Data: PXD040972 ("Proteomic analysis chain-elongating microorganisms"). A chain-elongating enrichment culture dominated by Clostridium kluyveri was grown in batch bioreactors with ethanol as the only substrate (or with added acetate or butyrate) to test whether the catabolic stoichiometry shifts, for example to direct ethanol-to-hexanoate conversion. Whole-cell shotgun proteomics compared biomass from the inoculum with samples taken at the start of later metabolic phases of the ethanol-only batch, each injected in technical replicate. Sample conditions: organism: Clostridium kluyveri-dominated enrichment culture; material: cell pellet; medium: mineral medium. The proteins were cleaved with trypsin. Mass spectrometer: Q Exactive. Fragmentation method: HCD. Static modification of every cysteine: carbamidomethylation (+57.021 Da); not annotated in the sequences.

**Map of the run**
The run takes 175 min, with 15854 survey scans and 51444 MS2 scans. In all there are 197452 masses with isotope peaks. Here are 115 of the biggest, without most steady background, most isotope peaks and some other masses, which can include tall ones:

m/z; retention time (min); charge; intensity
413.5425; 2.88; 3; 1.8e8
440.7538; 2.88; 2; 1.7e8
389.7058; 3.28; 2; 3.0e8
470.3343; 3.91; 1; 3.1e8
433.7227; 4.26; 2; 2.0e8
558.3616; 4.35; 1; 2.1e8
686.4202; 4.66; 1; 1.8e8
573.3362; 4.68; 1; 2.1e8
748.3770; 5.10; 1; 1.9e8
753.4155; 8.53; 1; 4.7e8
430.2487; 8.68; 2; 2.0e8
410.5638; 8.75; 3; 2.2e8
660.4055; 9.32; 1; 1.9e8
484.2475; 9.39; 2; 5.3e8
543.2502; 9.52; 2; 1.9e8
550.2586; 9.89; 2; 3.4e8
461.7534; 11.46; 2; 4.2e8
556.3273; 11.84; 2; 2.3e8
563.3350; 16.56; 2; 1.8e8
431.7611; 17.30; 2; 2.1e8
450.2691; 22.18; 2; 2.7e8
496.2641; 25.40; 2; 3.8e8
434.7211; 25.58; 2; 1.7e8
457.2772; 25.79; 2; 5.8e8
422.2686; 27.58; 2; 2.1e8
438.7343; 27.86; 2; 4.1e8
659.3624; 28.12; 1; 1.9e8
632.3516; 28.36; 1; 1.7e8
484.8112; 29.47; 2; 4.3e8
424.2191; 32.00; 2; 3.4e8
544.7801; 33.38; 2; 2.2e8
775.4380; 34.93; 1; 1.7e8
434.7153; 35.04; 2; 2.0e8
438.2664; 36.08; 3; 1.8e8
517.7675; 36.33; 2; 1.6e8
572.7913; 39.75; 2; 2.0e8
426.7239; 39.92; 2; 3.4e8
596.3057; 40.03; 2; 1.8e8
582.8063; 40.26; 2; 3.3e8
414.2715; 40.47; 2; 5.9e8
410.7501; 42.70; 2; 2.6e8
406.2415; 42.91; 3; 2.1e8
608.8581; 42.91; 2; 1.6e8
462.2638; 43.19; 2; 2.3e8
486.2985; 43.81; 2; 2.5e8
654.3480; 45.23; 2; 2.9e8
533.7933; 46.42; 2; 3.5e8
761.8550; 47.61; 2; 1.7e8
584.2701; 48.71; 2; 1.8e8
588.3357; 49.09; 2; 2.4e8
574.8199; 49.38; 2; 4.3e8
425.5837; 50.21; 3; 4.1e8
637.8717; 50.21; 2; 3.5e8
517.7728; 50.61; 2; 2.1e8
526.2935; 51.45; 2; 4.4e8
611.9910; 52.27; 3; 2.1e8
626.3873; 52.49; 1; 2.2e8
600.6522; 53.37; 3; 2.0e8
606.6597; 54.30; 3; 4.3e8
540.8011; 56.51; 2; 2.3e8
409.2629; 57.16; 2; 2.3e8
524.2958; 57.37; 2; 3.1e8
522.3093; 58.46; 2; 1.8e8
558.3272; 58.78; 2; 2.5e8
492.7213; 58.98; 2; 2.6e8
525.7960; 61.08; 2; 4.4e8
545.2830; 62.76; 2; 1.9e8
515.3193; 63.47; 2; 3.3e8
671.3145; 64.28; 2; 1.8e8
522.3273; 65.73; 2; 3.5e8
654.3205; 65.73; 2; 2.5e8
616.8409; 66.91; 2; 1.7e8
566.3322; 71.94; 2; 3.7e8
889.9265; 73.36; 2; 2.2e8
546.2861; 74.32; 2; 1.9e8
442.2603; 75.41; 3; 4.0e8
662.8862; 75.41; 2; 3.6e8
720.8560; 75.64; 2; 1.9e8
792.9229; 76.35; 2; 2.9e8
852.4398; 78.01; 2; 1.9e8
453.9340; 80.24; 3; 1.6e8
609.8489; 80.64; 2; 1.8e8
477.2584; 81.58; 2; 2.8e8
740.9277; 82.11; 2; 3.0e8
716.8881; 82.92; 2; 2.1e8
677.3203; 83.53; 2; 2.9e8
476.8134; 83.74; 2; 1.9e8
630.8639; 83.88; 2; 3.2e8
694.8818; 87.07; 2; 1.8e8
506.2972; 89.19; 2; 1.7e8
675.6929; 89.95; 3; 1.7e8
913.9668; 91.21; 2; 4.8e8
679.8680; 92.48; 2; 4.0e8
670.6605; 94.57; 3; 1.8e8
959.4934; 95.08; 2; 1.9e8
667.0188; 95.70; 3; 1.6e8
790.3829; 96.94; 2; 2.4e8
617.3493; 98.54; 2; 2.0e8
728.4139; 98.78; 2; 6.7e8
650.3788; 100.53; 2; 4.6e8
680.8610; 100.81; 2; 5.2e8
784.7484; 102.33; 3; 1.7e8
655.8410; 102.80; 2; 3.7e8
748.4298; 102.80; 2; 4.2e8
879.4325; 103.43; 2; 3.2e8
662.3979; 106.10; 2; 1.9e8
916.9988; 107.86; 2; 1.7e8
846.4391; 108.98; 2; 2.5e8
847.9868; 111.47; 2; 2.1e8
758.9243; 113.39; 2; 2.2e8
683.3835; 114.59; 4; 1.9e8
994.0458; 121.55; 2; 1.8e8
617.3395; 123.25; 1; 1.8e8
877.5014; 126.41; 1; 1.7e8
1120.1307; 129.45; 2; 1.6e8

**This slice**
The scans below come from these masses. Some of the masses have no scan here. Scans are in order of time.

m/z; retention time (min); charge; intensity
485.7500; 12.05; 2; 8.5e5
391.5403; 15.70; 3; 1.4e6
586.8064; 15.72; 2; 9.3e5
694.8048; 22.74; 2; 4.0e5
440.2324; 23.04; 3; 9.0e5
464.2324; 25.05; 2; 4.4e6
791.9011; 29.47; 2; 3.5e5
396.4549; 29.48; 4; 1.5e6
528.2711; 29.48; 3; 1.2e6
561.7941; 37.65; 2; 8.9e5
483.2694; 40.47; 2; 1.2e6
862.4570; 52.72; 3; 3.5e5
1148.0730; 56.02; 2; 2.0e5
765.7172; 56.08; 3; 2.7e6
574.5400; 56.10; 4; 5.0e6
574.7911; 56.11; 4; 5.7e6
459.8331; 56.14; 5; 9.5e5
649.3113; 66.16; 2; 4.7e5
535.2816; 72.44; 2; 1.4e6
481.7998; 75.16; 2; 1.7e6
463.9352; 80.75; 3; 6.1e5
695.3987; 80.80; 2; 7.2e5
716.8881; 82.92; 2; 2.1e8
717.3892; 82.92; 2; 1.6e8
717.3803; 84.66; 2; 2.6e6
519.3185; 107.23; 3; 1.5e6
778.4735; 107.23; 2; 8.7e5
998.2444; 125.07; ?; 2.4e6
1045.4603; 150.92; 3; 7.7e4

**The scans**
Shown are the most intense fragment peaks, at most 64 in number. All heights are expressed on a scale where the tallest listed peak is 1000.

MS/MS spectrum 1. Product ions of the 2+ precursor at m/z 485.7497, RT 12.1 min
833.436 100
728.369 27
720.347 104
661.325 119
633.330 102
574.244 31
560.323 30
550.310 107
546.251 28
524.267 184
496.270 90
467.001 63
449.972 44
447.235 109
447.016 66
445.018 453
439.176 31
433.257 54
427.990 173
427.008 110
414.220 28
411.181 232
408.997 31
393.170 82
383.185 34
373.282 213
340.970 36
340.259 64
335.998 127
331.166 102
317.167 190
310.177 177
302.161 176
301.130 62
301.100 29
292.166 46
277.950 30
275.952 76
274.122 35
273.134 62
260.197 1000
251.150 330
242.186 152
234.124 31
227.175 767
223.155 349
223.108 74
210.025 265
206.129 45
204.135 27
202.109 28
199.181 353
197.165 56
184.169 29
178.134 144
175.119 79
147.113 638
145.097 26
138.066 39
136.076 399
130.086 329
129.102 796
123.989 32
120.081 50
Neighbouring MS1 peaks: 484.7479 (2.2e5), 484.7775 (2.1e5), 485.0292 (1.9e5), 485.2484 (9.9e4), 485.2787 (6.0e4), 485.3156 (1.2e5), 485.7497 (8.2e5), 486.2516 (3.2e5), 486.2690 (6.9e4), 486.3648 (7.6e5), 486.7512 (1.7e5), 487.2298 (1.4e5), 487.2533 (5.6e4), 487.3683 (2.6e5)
What each peak is:
y1 +K: 147.11
y2 +Y: 310.18
y3 +H: 447.24
y4 +L: 560.32
y5 +C: 720.35
y6 +L: 833.44
b2 +HL: 251.15
b3 +C: 411.18
b4 +L: 524.27
b5 +H: 661.33
b5^2: 331.17
y1-18: 129.10
y1-17: 130.09
y2-18: 292.17
b3-18: 393.17
a2: 223.16
a3: 383.19
a4: 496.27
a5: 633.33
internal CLHY: 574.24
Y immonium: 136.08
Best match: HLCLHYK - 99%

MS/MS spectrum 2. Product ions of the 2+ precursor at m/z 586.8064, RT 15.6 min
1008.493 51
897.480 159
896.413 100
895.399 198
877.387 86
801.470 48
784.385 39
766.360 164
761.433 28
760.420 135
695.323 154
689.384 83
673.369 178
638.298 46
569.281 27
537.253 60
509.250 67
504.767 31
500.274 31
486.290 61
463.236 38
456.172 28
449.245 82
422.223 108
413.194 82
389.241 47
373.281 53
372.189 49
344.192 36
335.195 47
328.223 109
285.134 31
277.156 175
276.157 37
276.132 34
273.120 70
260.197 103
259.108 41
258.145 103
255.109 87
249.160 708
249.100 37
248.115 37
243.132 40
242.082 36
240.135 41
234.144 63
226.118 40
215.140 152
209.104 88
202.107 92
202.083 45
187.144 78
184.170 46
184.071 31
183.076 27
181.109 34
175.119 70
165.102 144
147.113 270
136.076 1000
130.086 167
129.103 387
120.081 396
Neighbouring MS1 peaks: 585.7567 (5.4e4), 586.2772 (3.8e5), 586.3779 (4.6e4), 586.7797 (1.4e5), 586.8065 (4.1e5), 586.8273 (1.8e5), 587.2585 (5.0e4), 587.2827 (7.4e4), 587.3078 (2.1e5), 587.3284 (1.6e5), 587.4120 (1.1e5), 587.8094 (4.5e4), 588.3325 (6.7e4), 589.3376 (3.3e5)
What each peak is:
y1 +K: 147.11
y2 +E: 276.16
y3 +L: 389.24
y6 +TAQ: 689.38
y7 +A: 760.42
y8 +H: 897.48
y8^2: 449.25
b2 +FQ: 276.13
b3 +H: 413.19
y1-18: 129.10
y1-17: 130.09
y2-18: 258.15
y4-17: 500.27
b2-17: 259.11
b7-18: 766.36
b9-18: 1008.49
internal ATAQ: 372.19
F immonium: 120.08
Best match: FQHATAQLEK - 99%

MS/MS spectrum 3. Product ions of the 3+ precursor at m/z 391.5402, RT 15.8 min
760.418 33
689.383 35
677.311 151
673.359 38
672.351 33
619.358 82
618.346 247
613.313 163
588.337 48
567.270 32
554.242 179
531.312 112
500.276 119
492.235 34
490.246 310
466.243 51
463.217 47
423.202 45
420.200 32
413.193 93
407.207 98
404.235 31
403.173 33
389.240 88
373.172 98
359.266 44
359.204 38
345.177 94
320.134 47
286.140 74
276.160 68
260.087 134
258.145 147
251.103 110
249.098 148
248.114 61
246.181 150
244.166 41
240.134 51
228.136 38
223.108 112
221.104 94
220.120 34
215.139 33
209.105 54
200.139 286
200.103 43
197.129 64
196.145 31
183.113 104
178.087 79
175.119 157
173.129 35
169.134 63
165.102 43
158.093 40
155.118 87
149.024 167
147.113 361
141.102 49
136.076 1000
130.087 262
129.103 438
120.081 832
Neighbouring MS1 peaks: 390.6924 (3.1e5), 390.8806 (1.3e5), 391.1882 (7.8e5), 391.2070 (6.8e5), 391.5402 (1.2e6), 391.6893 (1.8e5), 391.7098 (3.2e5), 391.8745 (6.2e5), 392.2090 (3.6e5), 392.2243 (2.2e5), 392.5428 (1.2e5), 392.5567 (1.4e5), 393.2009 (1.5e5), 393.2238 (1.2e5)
Same neutral mass as scan 2, in a different charge state and at about the same time. Shared peaks include that scan's b3, y1, y3, y6 and y7.
What each peak is:
y1 +K: 147.11
y3 +LE: 389.24
y5 +AQ: 588.34
y6 +T: 689.38
y7 +A: 760.42
b3 +FQH: 413.19
y1-18: 129.10
y1-17: 130.09
y2-18: 258.15
y4-17: 500.28
y6-17: 672.35
b5-18: 567.27
F immonium: 120.08
Best match: FQHATAQLEK - 99%

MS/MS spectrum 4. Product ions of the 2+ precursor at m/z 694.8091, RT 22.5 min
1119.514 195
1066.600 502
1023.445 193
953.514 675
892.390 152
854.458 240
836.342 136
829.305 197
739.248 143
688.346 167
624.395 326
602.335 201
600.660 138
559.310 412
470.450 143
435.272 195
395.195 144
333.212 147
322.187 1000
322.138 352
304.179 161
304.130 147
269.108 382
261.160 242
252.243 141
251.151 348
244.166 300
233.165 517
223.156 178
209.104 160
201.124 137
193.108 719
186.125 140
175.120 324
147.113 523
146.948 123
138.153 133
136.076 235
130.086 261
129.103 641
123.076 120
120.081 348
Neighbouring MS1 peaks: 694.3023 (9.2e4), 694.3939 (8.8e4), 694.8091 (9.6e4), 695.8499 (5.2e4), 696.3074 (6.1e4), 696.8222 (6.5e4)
What each peak is:
y1 +K: 147.11
y3 +SV: 333.21
y5 +PE: 559.31
y6 +E: 688.35
y10: 1119.51
b2 +HM: 269.11
b7: 829.31
y1-18: 129.10
y1-17: 130.09
b3-18: 322.14
Best match: HMANMDEPESVK isolated at M+1 - 80% or another sequence or form - 20%

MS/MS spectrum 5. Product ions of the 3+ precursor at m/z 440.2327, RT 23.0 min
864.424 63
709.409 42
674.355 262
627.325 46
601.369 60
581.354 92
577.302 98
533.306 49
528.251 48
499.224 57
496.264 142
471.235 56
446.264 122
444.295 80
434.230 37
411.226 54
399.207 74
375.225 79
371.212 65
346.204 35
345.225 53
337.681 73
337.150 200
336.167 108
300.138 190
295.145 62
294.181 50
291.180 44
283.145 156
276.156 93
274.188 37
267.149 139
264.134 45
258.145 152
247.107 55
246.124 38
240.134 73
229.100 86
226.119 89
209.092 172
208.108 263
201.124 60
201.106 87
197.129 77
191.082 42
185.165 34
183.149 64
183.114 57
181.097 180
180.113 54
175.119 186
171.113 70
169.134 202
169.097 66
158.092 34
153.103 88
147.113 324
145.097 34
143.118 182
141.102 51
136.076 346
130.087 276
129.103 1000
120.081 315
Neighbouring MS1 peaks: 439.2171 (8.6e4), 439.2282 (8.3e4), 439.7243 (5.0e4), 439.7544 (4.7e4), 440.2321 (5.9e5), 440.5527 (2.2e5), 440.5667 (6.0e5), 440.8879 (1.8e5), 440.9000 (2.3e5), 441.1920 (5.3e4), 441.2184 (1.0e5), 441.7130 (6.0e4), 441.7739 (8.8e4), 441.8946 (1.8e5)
What each peak is:
y1 +K: 147.11
y2 +E: 276.16
y3 +V: 375.23
y4 +A: 446.26
y5 +M: 577.30
y6 +P: 674.36
y6^2: 337.68
b2 +QP: 226.12
y1-18: 129.10
y1-17: 130.09
y2-18: 258.15
b2-18: 208.11
b2-17: 209.09
b3-18: 336.17
b3-17: 337.15
b5-18: 627.33
prec-18^3: 434.23
internal PMA: 300.14
internal PMAV: 399.21
internal PMAVE: 528.25
Y immonium: 136.08
Best match: QPQYKPMAVEK - 99%

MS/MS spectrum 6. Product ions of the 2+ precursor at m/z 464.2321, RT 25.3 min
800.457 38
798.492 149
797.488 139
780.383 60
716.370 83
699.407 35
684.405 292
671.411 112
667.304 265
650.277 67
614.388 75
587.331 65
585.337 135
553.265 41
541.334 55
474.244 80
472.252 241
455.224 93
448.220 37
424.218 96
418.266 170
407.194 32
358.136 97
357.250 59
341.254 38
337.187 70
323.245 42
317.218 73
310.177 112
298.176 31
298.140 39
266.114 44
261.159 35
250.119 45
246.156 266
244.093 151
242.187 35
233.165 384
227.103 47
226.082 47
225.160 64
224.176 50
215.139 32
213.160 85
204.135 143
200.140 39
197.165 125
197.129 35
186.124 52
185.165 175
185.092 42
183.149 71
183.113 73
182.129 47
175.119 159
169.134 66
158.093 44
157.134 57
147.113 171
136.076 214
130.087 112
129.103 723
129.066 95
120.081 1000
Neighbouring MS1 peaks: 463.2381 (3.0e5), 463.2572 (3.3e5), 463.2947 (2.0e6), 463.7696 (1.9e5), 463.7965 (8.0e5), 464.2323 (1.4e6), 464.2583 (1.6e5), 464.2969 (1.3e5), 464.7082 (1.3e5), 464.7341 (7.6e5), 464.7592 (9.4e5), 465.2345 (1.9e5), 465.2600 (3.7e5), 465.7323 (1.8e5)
What each peak is:
y1 +K: 147.11
y2 +Y: 310.18
y3 +N: 424.22
y4 +E: 553.27
y5 +N: 667.30
y6 +I: 780.38
b2 +FI: 261.16
y1-18: 129.10
y1-17: 130.09
y3-17: 407.19
y5-17: 650.28
a2: 233.17
prec-18^2: 455.22
internal NEN: 358.14
F immonium: 120.08
Y immonium: 136.08
Best match: FINENYK - 99%

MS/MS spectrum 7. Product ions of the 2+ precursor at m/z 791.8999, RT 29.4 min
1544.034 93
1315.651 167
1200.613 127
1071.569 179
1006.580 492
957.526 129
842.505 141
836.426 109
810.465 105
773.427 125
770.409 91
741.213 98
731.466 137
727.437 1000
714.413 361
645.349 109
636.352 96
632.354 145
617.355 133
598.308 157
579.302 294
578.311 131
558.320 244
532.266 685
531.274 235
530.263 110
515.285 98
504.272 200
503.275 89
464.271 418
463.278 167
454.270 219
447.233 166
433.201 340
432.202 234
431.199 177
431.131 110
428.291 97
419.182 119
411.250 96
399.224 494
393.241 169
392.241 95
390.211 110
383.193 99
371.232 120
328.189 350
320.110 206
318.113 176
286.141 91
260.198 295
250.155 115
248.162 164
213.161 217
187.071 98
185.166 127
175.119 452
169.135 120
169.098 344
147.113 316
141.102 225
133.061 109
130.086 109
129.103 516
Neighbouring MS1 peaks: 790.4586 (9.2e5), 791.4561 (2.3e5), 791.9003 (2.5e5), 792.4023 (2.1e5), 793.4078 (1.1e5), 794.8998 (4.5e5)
What each peak is:
y1 +R: 175.12
y3 +VH: 411.25
y4 +F: 558.32
y6 +GV: 714.41
y7 +K: 842.51
y8 +D: 957.53
y9 +N: 1071.57
y10 +E: 1200.61
y11 +D: 1315.65
b2 +AP: 169.10
b4 +VD: 383.19
b3-18: 250.16
a2: 141.10
Best match: APVDENDKGVFVHR - 99%

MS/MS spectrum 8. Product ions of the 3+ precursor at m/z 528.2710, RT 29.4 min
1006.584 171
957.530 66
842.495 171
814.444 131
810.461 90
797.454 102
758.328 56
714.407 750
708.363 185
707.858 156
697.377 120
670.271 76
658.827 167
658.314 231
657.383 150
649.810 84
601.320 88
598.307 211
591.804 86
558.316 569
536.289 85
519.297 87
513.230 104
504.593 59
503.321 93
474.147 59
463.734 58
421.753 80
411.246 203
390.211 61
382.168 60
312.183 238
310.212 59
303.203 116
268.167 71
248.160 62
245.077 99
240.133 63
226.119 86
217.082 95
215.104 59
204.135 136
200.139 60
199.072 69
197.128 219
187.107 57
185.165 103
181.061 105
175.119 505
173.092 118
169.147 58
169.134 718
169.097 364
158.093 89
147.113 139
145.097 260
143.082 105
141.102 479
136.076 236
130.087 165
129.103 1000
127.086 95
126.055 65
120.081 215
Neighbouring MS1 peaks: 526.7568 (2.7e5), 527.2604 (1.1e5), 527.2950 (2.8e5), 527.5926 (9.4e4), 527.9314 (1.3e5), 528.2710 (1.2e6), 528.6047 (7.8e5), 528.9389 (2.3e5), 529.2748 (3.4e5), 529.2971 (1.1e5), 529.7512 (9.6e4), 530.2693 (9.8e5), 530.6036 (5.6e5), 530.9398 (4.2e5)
Same neutral mass as scan 7, at another charge and at about the same time. The peaks in common include scan 7's b2, y1, y3, y4, y6, y7 and y8.
What each peak is:
y1 +R: 175.12
y3 +VH: 411.25
y4 +F: 558.32
y5 +V: 657.38
y6 +G: 714.41
y7 +K: 842.50
y7^2: 421.75
y8 +D: 957.53
y9^2 +N: 536.29
y12^2 +VDE: 707.86
y13^3 +P: 504.59
b2 +AP: 169.10
b3 +V: 268.17
y1-17: 158.09
y6-17: 697.38
y10-18^2: 591.80
y11-17^2: 649.81
a2: 141.10
internal PV-28: 169.13
internal VD-28: 187.11
internal PV: 197.13
internal VD: 215.10
internal DE-28: 217.08
internal DE: 245.08
internal DEND: 474.15
internal PVDEND: 670.27
F immonium: 120.08
y12^2 isotope: 708.36
Best match: APVDENDKGVFVHR - 99%

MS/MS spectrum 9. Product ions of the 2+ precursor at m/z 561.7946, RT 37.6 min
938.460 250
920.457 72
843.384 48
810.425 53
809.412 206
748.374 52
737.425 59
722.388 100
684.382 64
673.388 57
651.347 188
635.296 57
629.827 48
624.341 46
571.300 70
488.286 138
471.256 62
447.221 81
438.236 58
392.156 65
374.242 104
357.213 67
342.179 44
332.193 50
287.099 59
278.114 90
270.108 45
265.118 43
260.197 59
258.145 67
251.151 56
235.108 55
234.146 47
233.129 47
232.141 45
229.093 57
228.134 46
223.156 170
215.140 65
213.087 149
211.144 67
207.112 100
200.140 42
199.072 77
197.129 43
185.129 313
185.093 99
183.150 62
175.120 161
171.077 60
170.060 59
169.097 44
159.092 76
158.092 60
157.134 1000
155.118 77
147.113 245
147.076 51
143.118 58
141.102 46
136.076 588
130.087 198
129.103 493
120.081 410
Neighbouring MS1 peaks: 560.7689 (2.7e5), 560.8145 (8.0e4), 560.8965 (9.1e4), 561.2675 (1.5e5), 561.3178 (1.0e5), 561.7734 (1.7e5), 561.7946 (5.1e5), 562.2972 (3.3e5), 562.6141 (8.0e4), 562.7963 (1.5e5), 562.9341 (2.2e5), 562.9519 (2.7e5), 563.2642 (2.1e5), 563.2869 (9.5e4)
What each peak is:
y1 +K: 147.11
y2 +L: 260.20
y3 +N: 374.24
y4 +N: 488.29
y5 +Y: 651.35
y6 +A: 722.39
y7 +S: 809.41
y8 +E: 938.46
b2 +AI: 185.13
b6: 635.30
y1-18: 129.10
y1-17: 130.09
y3-17: 357.21
y4-17: 471.26
y8-18: 920.46
a2: 157.13
internal NL-28: 200.14
internal AY-28: 207.11
internal NL: 228.13
internal NN: 229.09
internal AY: 235.11
internal YN: 278.11
internal NNL: 342.18
internal YNN: 392.16
Y immonium: 136.08
Best match: AIESAYNNLK - 99%

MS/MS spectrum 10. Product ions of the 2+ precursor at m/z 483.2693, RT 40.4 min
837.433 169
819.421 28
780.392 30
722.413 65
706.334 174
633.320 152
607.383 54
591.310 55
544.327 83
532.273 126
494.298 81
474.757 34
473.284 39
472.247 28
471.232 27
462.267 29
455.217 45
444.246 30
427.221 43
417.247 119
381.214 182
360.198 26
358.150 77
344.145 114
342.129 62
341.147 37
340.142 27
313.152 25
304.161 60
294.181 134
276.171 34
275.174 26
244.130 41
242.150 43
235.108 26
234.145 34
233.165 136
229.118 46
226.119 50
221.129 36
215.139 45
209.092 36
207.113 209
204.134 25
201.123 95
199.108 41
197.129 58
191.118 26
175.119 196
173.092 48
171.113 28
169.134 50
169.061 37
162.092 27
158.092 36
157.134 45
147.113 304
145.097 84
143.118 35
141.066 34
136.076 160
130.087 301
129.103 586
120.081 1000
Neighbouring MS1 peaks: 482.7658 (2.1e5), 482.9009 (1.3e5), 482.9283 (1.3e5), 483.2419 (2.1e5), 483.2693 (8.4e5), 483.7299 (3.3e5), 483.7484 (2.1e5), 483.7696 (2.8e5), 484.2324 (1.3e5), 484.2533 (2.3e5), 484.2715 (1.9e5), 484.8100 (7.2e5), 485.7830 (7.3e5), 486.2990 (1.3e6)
What each peak is:
y1 +K: 147.11
y2 +F: 294.18
y3 +S: 381.21
y4 +L: 494.30
y5 +I: 607.38
y6 +D: 722.41
y7 +D: 837.43
b2 +KD: 244.13
b7: 819.42
y1-18: 129.10
y1-17: 130.09
y2-18: 276.17
b2-18: 226.12
b3-18: 341.15
b3-17: 342.13
b4-17: 455.22
prec-17^2: 474.76
internal LS: 201.12
internal SF-28: 207.11
internal DI: 229.12
internal SF: 235.11
internal DDI: 344.15
F immonium: 120.08
Best match: KDDILSFK - 99%

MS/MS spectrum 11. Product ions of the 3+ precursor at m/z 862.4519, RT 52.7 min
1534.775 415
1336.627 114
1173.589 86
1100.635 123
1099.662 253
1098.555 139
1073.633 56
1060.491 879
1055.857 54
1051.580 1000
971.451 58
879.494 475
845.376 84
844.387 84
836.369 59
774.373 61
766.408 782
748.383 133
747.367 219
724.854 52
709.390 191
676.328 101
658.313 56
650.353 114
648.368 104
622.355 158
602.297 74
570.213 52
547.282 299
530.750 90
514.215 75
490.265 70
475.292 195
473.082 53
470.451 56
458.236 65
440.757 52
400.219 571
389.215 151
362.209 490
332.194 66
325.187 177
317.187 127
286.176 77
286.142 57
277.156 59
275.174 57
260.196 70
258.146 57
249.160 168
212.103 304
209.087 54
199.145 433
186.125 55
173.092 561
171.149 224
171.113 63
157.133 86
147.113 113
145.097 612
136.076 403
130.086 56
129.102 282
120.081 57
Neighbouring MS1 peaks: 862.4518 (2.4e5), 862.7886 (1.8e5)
What each peak is: no ion series assigned
Best match: unidentified

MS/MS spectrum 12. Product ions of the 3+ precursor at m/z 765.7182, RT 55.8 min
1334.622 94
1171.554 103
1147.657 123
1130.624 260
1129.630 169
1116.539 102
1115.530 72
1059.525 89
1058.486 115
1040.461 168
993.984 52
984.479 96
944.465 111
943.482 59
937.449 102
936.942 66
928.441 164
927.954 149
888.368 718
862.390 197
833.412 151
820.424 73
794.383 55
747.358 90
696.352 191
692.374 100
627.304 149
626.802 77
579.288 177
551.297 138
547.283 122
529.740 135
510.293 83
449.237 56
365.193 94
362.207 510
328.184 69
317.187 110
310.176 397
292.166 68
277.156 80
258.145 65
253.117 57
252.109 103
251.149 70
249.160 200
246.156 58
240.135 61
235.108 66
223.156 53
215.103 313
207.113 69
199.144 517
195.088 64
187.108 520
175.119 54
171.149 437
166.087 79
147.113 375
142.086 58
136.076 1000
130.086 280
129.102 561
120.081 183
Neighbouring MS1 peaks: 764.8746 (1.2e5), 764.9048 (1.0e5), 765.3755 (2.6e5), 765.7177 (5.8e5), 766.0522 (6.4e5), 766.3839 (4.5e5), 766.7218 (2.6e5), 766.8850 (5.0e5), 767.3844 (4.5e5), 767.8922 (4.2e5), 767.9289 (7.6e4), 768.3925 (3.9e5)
What each peak is:
y1 +K: 147.11
y2 +Y: 310.18
y4 +SI: 510.29
y6 +GE: 696.35
y7 +H: 833.41
y16^2: 984.48
b2 +N(deam)V: 215.10
b3 +L: 328.18
b5 +NH: 579.29
b6 +I: 692.37
b7 +Q: 820.42
b16^2: 936.94
y1-18: 129.10
y1-17: 130.09
y2-18: 292.17
b16-18^2: 927.95
b16-17^2: 928.44
a2: 187.11
a5: 551.30
internal LNH: 365.19
Y immonium: 136.08
b16^2 isotope: 937.45
Best match: N(deam)VLNHIQKEEQQHGESIYK - 98%

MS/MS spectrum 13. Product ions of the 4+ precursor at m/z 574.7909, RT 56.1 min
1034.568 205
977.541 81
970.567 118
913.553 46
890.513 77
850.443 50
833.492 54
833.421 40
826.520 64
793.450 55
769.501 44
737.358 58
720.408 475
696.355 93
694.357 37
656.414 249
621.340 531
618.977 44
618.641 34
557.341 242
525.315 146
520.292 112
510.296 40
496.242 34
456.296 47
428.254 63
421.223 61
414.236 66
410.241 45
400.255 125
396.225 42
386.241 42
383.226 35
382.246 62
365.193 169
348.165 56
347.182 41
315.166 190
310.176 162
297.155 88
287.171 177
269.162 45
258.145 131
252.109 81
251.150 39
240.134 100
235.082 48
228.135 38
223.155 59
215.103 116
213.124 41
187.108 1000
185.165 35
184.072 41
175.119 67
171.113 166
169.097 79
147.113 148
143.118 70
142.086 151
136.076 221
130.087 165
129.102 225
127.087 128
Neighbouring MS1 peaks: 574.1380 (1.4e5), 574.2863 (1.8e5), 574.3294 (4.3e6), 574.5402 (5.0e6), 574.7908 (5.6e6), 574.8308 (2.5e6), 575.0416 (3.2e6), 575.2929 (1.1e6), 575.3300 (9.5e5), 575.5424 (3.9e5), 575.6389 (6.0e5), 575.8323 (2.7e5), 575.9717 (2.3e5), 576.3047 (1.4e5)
What each peak is:
y1 +K: 147.11
y2 +Y: 310.18
y4 +SI: 510.30
y6 +GE: 696.36
y7 +H: 833.42
y15^3: 618.64
y17^3 +LN: 694.36
b2 +N(deam)V: 215.10
y1-18: 129.10
y1-17: 130.09
a2: 187.11
internal LNH: 365.19
Y immonium: 136.08
y15^3 isotope: 618.98
Best match: N(deam)VLNHIQKEEQQHGESIYK isolated at M+1 - 80% or another sequence or form - 20%

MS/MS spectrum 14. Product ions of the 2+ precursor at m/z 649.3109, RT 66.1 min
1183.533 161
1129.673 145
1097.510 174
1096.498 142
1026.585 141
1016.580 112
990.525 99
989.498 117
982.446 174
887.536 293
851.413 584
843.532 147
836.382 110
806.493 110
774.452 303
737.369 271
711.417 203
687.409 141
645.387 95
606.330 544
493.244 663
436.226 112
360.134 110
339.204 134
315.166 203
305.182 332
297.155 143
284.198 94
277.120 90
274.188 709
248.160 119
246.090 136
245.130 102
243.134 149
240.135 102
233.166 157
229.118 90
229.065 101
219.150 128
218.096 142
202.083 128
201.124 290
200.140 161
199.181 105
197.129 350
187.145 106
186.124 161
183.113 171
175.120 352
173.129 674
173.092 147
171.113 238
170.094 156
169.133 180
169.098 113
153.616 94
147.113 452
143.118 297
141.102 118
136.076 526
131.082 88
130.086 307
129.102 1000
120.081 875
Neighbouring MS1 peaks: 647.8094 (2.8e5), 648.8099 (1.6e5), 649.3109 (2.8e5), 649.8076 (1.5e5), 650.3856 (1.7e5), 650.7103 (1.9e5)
What each peak is:
y1 +K: 147.11
y2 +T: 248.16
y3 +G: 305.18
y4 +M: 436.23
y5 +G: 493.24
y6 +L: 606.33
y7 +M: 737.37
y8 +N: 851.41
y9 +M: 982.45
y10 +N: 1096.50
y11 +S: 1183.53
b2 +LS: 201.12
b3 +N: 315.17
y1-18: 129.10
y1-17: 130.09
b2-18: 183.11
b3-18: 297.16
a2: 173.13
internal GMG: 246.09
internal NMN: 360.13
y10 isotope: 1097.51
Best match: LSNMNMLGMGTK isolated at M+1 - 99%

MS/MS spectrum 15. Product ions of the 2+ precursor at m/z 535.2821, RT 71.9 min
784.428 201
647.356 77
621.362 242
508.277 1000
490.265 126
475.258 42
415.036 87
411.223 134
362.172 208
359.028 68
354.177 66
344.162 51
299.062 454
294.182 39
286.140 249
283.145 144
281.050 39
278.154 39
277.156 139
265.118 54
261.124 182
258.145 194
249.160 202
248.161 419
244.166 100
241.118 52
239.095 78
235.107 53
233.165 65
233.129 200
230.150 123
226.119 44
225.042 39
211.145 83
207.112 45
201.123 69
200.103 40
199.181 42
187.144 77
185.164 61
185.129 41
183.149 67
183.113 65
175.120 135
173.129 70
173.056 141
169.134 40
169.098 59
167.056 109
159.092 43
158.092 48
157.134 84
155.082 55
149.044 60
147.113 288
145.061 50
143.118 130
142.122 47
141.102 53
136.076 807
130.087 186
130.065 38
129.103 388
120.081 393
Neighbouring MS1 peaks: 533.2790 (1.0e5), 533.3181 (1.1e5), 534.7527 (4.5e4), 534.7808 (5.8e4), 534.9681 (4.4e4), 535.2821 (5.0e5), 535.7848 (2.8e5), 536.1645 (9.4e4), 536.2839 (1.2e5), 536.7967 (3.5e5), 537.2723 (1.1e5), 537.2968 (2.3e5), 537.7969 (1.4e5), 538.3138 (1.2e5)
What each peak is:
y1 +K: 147.11
y2 +T: 248.16
y3 +Y: 411.22
y4 +P: 508.28
y5 +L: 621.36
y6 +Y: 784.43
b2 +DG: 173.06
b3 +L: 286.14
y1-18: 129.10
y1-17: 130.09
y2-18: 230.15
y4-18: 490.27
a2: 145.06
a3: 258.15
internal LP-28: 183.15
internal LP: 211.15
internal PY-28: 233.13
internal LY-28: 249.16
internal PY: 261.12
internal YT: 265.12
internal LY: 277.16
internal PYT-18: 344.16
internal PYT: 362.17
internal LPYT: 475.26
Y immonium: 136.08
Best match: DGLYLPYTK - 99%

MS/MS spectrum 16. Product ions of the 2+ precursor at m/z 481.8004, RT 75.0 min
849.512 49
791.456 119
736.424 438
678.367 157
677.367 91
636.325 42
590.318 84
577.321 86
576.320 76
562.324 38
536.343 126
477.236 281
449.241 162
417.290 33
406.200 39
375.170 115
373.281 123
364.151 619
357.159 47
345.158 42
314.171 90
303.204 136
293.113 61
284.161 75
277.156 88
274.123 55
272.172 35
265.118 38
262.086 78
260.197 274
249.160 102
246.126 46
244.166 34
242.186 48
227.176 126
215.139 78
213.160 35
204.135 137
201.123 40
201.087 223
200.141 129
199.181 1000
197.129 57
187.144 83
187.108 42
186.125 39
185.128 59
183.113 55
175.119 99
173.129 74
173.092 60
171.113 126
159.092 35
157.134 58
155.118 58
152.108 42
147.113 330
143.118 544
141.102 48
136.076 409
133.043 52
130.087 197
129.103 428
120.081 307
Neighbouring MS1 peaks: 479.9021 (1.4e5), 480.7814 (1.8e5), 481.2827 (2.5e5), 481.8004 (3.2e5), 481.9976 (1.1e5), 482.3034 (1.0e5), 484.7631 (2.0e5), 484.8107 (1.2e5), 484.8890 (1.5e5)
What each peak is:
y1 +K: 147.11
y2 +L: 260.20
y3 +I: 373.28
y4 +Y: 536.34
y6 +AE: 736.42
y7 +I: 849.51
b2 +LI: 227.18
b5 +AEY: 590.32
y1-18: 129.10
y1-17: 130.09
y2-18: 242.19
a2: 199.18
a5: 562.32
internal IAE: 314.17
internal AEY: 364.15
internal EYI: 406.20
internal IAEY: 477.24
Y immonium: 136.08
Best match: LIAEYILK - 99%

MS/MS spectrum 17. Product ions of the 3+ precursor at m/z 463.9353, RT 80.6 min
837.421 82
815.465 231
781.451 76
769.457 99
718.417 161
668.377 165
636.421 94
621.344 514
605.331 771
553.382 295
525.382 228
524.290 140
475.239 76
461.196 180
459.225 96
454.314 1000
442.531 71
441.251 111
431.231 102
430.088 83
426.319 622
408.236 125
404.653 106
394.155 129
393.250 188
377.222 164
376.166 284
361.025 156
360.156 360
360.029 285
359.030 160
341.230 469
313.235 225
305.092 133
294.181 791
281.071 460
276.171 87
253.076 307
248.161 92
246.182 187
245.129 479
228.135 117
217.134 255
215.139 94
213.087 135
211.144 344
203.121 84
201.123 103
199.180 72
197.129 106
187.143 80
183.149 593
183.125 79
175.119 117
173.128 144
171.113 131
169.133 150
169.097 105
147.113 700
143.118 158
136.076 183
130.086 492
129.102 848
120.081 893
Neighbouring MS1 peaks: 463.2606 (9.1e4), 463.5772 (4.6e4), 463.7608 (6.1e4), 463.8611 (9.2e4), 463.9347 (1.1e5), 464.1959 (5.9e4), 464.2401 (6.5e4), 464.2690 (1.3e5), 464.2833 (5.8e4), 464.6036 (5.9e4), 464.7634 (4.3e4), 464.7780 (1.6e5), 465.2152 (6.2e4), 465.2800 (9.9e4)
What each peak is:
y1 +K: 147.11
y2 +V: 246.18
y3 +M: 377.22
y4 +F: 524.29
y5 +P: 621.34
y7 +TD: 837.42
b3 +RAL: 341.23
b4 +I: 454.31
b5 +V: 553.38
b7 +TD: 769.46
y1-18: 129.10
y1-17: 130.09
b6-18: 636.42
a3: 313.24
a4: 426.32
internal DPF: 360.16
internal PFM: 376.17
internal PFMV: 475.24
F immonium: 120.08
Best match: RALIVTDPFMVK - 99%

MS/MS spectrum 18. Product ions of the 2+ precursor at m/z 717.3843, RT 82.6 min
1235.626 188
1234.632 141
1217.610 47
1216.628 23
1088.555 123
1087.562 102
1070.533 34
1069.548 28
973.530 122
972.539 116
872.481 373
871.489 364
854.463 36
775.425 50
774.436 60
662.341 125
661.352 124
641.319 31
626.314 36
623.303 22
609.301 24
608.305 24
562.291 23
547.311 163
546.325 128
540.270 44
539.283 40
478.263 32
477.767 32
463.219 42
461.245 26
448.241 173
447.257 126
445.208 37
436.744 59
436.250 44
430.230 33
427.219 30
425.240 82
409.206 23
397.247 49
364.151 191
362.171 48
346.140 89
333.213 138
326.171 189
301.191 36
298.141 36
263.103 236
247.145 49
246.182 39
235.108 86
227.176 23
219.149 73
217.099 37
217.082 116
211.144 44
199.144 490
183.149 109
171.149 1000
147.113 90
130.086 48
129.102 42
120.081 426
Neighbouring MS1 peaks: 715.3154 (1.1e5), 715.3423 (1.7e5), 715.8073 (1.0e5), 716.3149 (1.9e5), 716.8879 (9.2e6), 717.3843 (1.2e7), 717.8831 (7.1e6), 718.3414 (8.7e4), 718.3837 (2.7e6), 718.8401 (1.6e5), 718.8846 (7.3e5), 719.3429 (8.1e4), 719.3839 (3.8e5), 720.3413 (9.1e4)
What each peak is:
y1 +K: 147.11
y2 +V: 246.18
y3 +S: 333.21
y4 +N(deam): 448.24
y5 +V: 547.31
y6 +D: 662.34
y7 +I: 775.43
y8 +P: 872.48
y8^2: 436.74
y9 +T: 973.53
y10 +D: 1088.56
y11 +F: 1235.63
b2 +VV: 199.14
b4 +FD: 461.25
b5 +T: 562.29
y1-18: 129.10
y1-17: 130.09
y4-18: 430.23
y8-18: 854.46
y9-18^2: 478.26
y10-18: 1070.53
y11-18: 1217.61
y11-18^2: 609.30
b6-18: 641.32
a2: 171.15
internal PI-28: 183.15
internal PI: 211.14
internal DT: 217.08
internal VF-28: 219.15
internal FD-28: 235.11
internal VF: 247.15
internal FD: 263.10
internal PID: 326.17
internal FDT-18: 346.14
internal VFD: 362.17
internal FDT: 364.15
internal PIDV: 425.24
internal DTPI: 427.22
internal VFDT: 463.22
internal PIDVN(deam): 540.27
F immonium: 120.08
Best match: VVFDTPIDVN(deam)SVK - 90%

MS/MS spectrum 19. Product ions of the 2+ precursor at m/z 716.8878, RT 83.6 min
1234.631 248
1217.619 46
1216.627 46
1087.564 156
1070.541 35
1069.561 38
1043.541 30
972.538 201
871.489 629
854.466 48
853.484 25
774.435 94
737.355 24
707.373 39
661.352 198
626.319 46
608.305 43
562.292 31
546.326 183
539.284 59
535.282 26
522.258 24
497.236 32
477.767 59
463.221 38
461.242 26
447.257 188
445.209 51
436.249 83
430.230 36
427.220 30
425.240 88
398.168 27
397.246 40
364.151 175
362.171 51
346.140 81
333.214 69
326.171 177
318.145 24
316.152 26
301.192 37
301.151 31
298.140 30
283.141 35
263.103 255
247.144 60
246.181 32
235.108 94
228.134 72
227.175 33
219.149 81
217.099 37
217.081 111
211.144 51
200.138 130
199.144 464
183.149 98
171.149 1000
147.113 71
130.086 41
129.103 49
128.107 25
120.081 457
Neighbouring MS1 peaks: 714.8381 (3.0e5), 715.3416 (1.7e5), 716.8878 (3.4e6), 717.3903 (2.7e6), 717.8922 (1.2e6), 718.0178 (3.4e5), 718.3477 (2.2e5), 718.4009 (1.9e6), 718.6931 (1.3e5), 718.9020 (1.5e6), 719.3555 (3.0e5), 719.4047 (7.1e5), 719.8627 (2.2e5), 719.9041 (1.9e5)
Compared with scan 18, this peptide measures about 0.99 Da lighter. Shared peaks include that scan's b2, b4, b5, y1, y2 and y3. Moved by the same mass: scan 18's y4 to 447.26, y5 to 546.33, y6 to 661.35, y7 to 774.44, y8 to 871.49.
What each peak is:
y1 +K: 147.11
y2 +V: 246.18
y3 +S: 333.21
y4 +N: 447.26
y5 +V: 546.33
y6 +D: 661.35
y7 +I: 774.44
y8 +P: 871.49
y8^2: 436.25
y9 +T: 972.54
y10 +D: 1087.56
y11 +F: 1234.63
b2 +VV: 199.14
b4 +FD: 461.24
b5 +T: 562.29
y1-18: 129.10
y1-17: 130.09
y4-17: 430.23
y8-18: 853.48
y8-17: 854.47
y9-18^2: 477.77
y10-18: 1069.56
y10-17: 1070.54
y10-18^2: 535.28
y11-18: 1216.63
a2: 171.15
internal PI-28: 183.15
internal PI: 211.14
internal DT: 217.08
internal VF-28: 219.15
internal FD-28: 235.11
internal VF: 247.14
internal FD: 263.10
internal VNS-18: 283.14
internal VNS: 301.15
internal PID: 326.17
internal FDT-18: 346.14
internal VFD: 362.17
internal FDT: 364.15
internal PIDV: 425.24
internal DTPI: 427.22
internal VFDT: 463.22
internal PIDVN: 539.28
internal PIDVNS: 626.32
F immonium: 120.08
Best match: VVFDTPIDVNSVK - 99%

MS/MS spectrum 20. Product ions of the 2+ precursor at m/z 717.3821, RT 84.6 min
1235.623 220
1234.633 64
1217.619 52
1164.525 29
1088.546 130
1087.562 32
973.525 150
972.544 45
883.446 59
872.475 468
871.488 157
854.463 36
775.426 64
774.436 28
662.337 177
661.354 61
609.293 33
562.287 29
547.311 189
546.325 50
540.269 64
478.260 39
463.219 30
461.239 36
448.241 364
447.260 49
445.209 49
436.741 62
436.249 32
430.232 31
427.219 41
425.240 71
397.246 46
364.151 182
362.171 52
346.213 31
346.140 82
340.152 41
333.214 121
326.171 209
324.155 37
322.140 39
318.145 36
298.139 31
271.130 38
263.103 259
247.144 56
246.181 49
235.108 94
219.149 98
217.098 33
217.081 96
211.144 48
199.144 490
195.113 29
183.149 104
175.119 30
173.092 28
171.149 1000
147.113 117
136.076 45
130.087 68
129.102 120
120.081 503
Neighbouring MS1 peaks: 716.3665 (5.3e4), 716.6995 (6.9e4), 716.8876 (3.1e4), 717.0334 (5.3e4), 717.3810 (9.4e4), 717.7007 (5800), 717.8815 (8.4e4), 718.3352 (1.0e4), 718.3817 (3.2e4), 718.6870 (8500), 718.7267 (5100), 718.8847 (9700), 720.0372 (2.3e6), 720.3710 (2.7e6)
Same precursor as scan 18, but 2 min later. The peaks in common include that scan's y5, y6, y7, y8, y8^2, y9, y10 and y11.
What each peak is:
y1 +K: 147.11
y2 +V: 246.18
y3 +S: 333.21
y4 +N(deam): 448.24
y5 +V: 547.31
y6 +D: 662.34
y7 +I: 775.43
y8 +P: 872.48
y8^2: 436.74
y9 +T: 973.53
y10 +D: 1088.55
y11 +F: 1235.62
b2 +VV: 199.14
b3 +F: 346.21
b4 +D: 461.24
b5 +T: 562.29
y1-18: 129.10
y1-17: 130.09
y4-18: 430.23
y8-18: 854.46
y9-18^2: 478.26
y11-18: 1217.62
a2: 171.15
internal PI-28: 183.15
internal PI: 211.14
internal DT: 217.08
internal VF-28: 219.15
internal FD-28: 235.11
internal VF: 247.14
internal FD: 263.10
internal PID: 326.17
internal FDT-18: 346.14
internal VFD: 362.17
internal FDT: 364.15
internal PIDV: 425.24
internal DTPI: 427.22
internal VFDT: 463.22
internal PIDVN(deam): 540.27
F immonium: 120.08
Best match: VVFDTPIDVN(deam)SVK - 95%

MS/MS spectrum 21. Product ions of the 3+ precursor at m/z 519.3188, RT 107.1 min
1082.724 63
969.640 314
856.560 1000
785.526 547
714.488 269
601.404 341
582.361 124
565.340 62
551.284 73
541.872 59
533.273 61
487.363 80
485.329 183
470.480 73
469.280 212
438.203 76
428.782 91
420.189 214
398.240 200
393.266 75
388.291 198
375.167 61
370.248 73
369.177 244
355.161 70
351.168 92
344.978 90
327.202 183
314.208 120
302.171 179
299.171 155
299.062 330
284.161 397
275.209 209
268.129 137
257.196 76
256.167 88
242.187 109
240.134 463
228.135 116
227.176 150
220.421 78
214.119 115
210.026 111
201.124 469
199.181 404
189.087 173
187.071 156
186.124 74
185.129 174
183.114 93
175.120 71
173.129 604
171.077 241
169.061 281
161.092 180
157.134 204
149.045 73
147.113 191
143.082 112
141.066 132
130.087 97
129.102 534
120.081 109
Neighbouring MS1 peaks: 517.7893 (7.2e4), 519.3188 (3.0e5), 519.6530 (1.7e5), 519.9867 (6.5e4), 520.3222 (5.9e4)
What each peak is:
y1 +K: 147.11
y2 +K: 275.21
y3 +L: 388.29
y4 +V: 487.36
y5 +N: 601.40
y6 +I: 714.49
y7 +A: 785.53
y7^2: 393.27
y8 +A: 856.56
y8^2: 428.78
y9 +I: 969.64
y9^2: 485.33
y10 +L: 1082.72
y10^2: 541.87
b2 +EG: 187.07
y1-18: 129.10
y1-17: 130.09
y2-18: 257.20
b2-18: 169.06
b3-18: 268.13
b4-18: 369.18
internal IAA: 256.17
internal TSL-18: 284.16
internal AIN: 299.17
internal TSL: 302.17
internal SLI: 314.21
internal INV: 327.20
internal AINV: 398.24
Best match: EGVTSLIAAINVLKK - 99%

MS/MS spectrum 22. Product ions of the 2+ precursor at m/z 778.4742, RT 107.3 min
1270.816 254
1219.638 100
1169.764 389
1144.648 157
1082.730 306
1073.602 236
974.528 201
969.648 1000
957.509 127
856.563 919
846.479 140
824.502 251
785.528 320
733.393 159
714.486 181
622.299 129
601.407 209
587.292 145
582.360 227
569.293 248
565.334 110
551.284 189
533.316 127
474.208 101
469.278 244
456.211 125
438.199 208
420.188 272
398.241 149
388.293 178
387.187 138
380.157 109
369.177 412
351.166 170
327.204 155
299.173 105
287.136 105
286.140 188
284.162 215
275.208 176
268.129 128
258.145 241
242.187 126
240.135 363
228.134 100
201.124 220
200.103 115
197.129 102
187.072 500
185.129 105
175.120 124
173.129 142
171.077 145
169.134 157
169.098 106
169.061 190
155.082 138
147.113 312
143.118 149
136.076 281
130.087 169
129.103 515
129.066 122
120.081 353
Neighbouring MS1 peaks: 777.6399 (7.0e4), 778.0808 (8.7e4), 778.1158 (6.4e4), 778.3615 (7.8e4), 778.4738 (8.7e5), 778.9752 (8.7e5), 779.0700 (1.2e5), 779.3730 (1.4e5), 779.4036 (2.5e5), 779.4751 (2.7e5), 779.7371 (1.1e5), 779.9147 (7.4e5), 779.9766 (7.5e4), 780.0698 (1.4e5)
The same neutral mass as scan 21, at another charge and at about the same time. Recurring here: scan 21's y2, y3, y5, y6, y7, y8, y9 and y10.
What each peak is:
y1 +K: 147.11
y2 +K: 275.21
y3 +L: 388.29
y5 +NV: 601.41
y6 +I: 714.49
y7 +A: 785.53
y8 +A: 856.56
y9 +I: 969.65
y10 +L: 1082.73
y11 +S: 1169.76
y12 +T: 1270.82
b2 +EG: 187.07
b3 +V: 286.14
b4 +T: 387.19
y1-18: 129.10
y1-17: 130.09
b2-18: 169.06
b3-18: 268.13
b4-18: 369.18
b5-18: 456.21
b6-18: 569.29
a3: 258.15
internal VT-28: 173.13
internal IA: 185.13
internal VT: 201.12
internal IN: 228.13
internal LK: 242.19
internal AIN: 299.17
internal INV: 327.20
internal AINV: 398.24
Best match: EGVTSLIAAINVLKK - 99%

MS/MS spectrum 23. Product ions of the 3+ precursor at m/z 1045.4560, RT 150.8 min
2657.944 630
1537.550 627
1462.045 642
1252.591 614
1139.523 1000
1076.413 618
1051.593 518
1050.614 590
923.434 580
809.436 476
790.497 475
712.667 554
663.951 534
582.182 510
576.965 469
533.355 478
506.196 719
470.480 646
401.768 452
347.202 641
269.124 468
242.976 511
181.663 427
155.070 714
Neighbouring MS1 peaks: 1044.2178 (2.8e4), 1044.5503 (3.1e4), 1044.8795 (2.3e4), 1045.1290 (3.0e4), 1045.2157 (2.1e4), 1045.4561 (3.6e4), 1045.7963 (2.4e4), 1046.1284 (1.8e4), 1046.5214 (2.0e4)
What each peak is:
y3 +TAR: 347.20
y8: 923.43
y10 +SE: 1139.52
y11 +I: 1252.59
b5: 582.18
Best match: MMMGMPVEELN(deam)EMAQSAISEMTNMVTAR isolated at M+1 - 40% or MMMGMPVEELNEMAQ(deam)SAISEMTNMVTAR isolated at M+1 - 10% or MMMGMPVEELNEMAQSAISEMTNMVTAR isolated at M+2 - 10% or another sequence or form - 40%

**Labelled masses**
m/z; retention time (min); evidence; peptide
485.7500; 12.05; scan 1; HLCLHYK
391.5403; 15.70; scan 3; FQHATAQLEK
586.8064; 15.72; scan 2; FQHATAQLEK
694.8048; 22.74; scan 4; HMANMDEPESVK isolated at M+1 (uncertain)
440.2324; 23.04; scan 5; QPQYKPMAVEK
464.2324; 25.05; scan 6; FINENYK
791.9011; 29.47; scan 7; APVDENDKGVFVHR
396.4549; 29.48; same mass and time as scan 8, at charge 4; APVDENDKGVFVHR
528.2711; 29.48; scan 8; APVDENDKGVFVHR
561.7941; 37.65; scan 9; AIESAYNNLK
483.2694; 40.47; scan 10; KDDILSFK
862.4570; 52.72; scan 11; not assigned
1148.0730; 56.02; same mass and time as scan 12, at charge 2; N(deam)VLNHIQKEEQQHGESIYK
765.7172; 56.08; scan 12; N(deam)VLNHIQKEEQQHGESIYK
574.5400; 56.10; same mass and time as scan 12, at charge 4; N(deam)VLNHIQKEEQQHGESIYK
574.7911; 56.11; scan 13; N(deam)VLNHIQKEEQQHGESIYK isolated at M+1 (uncertain)
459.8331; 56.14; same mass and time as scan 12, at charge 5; N(deam)VLNHIQKEEQQHGESIYK
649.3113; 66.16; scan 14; LSNMNMLGMGTK isolated at M+1
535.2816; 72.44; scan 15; DGLYLPYTK
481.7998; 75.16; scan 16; LIAEYILK
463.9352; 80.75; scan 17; RALIVTDPFMVK
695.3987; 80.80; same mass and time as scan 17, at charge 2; RALIVTDPFMVK
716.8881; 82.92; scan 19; VVFDTPIDVNSVK
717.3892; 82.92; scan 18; VVFDTPIDVN(deam)SVK
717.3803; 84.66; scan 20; VVFDTPIDVN(deam)SVK
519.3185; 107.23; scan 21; EGVTSLIAAINVLKK
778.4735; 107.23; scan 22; EGVTSLIAAINVLKK
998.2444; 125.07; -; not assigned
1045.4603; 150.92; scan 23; MMMGMPVEELN(deam)EMAQSAISEMTNMVTAR isolated at M+1 (only a guess)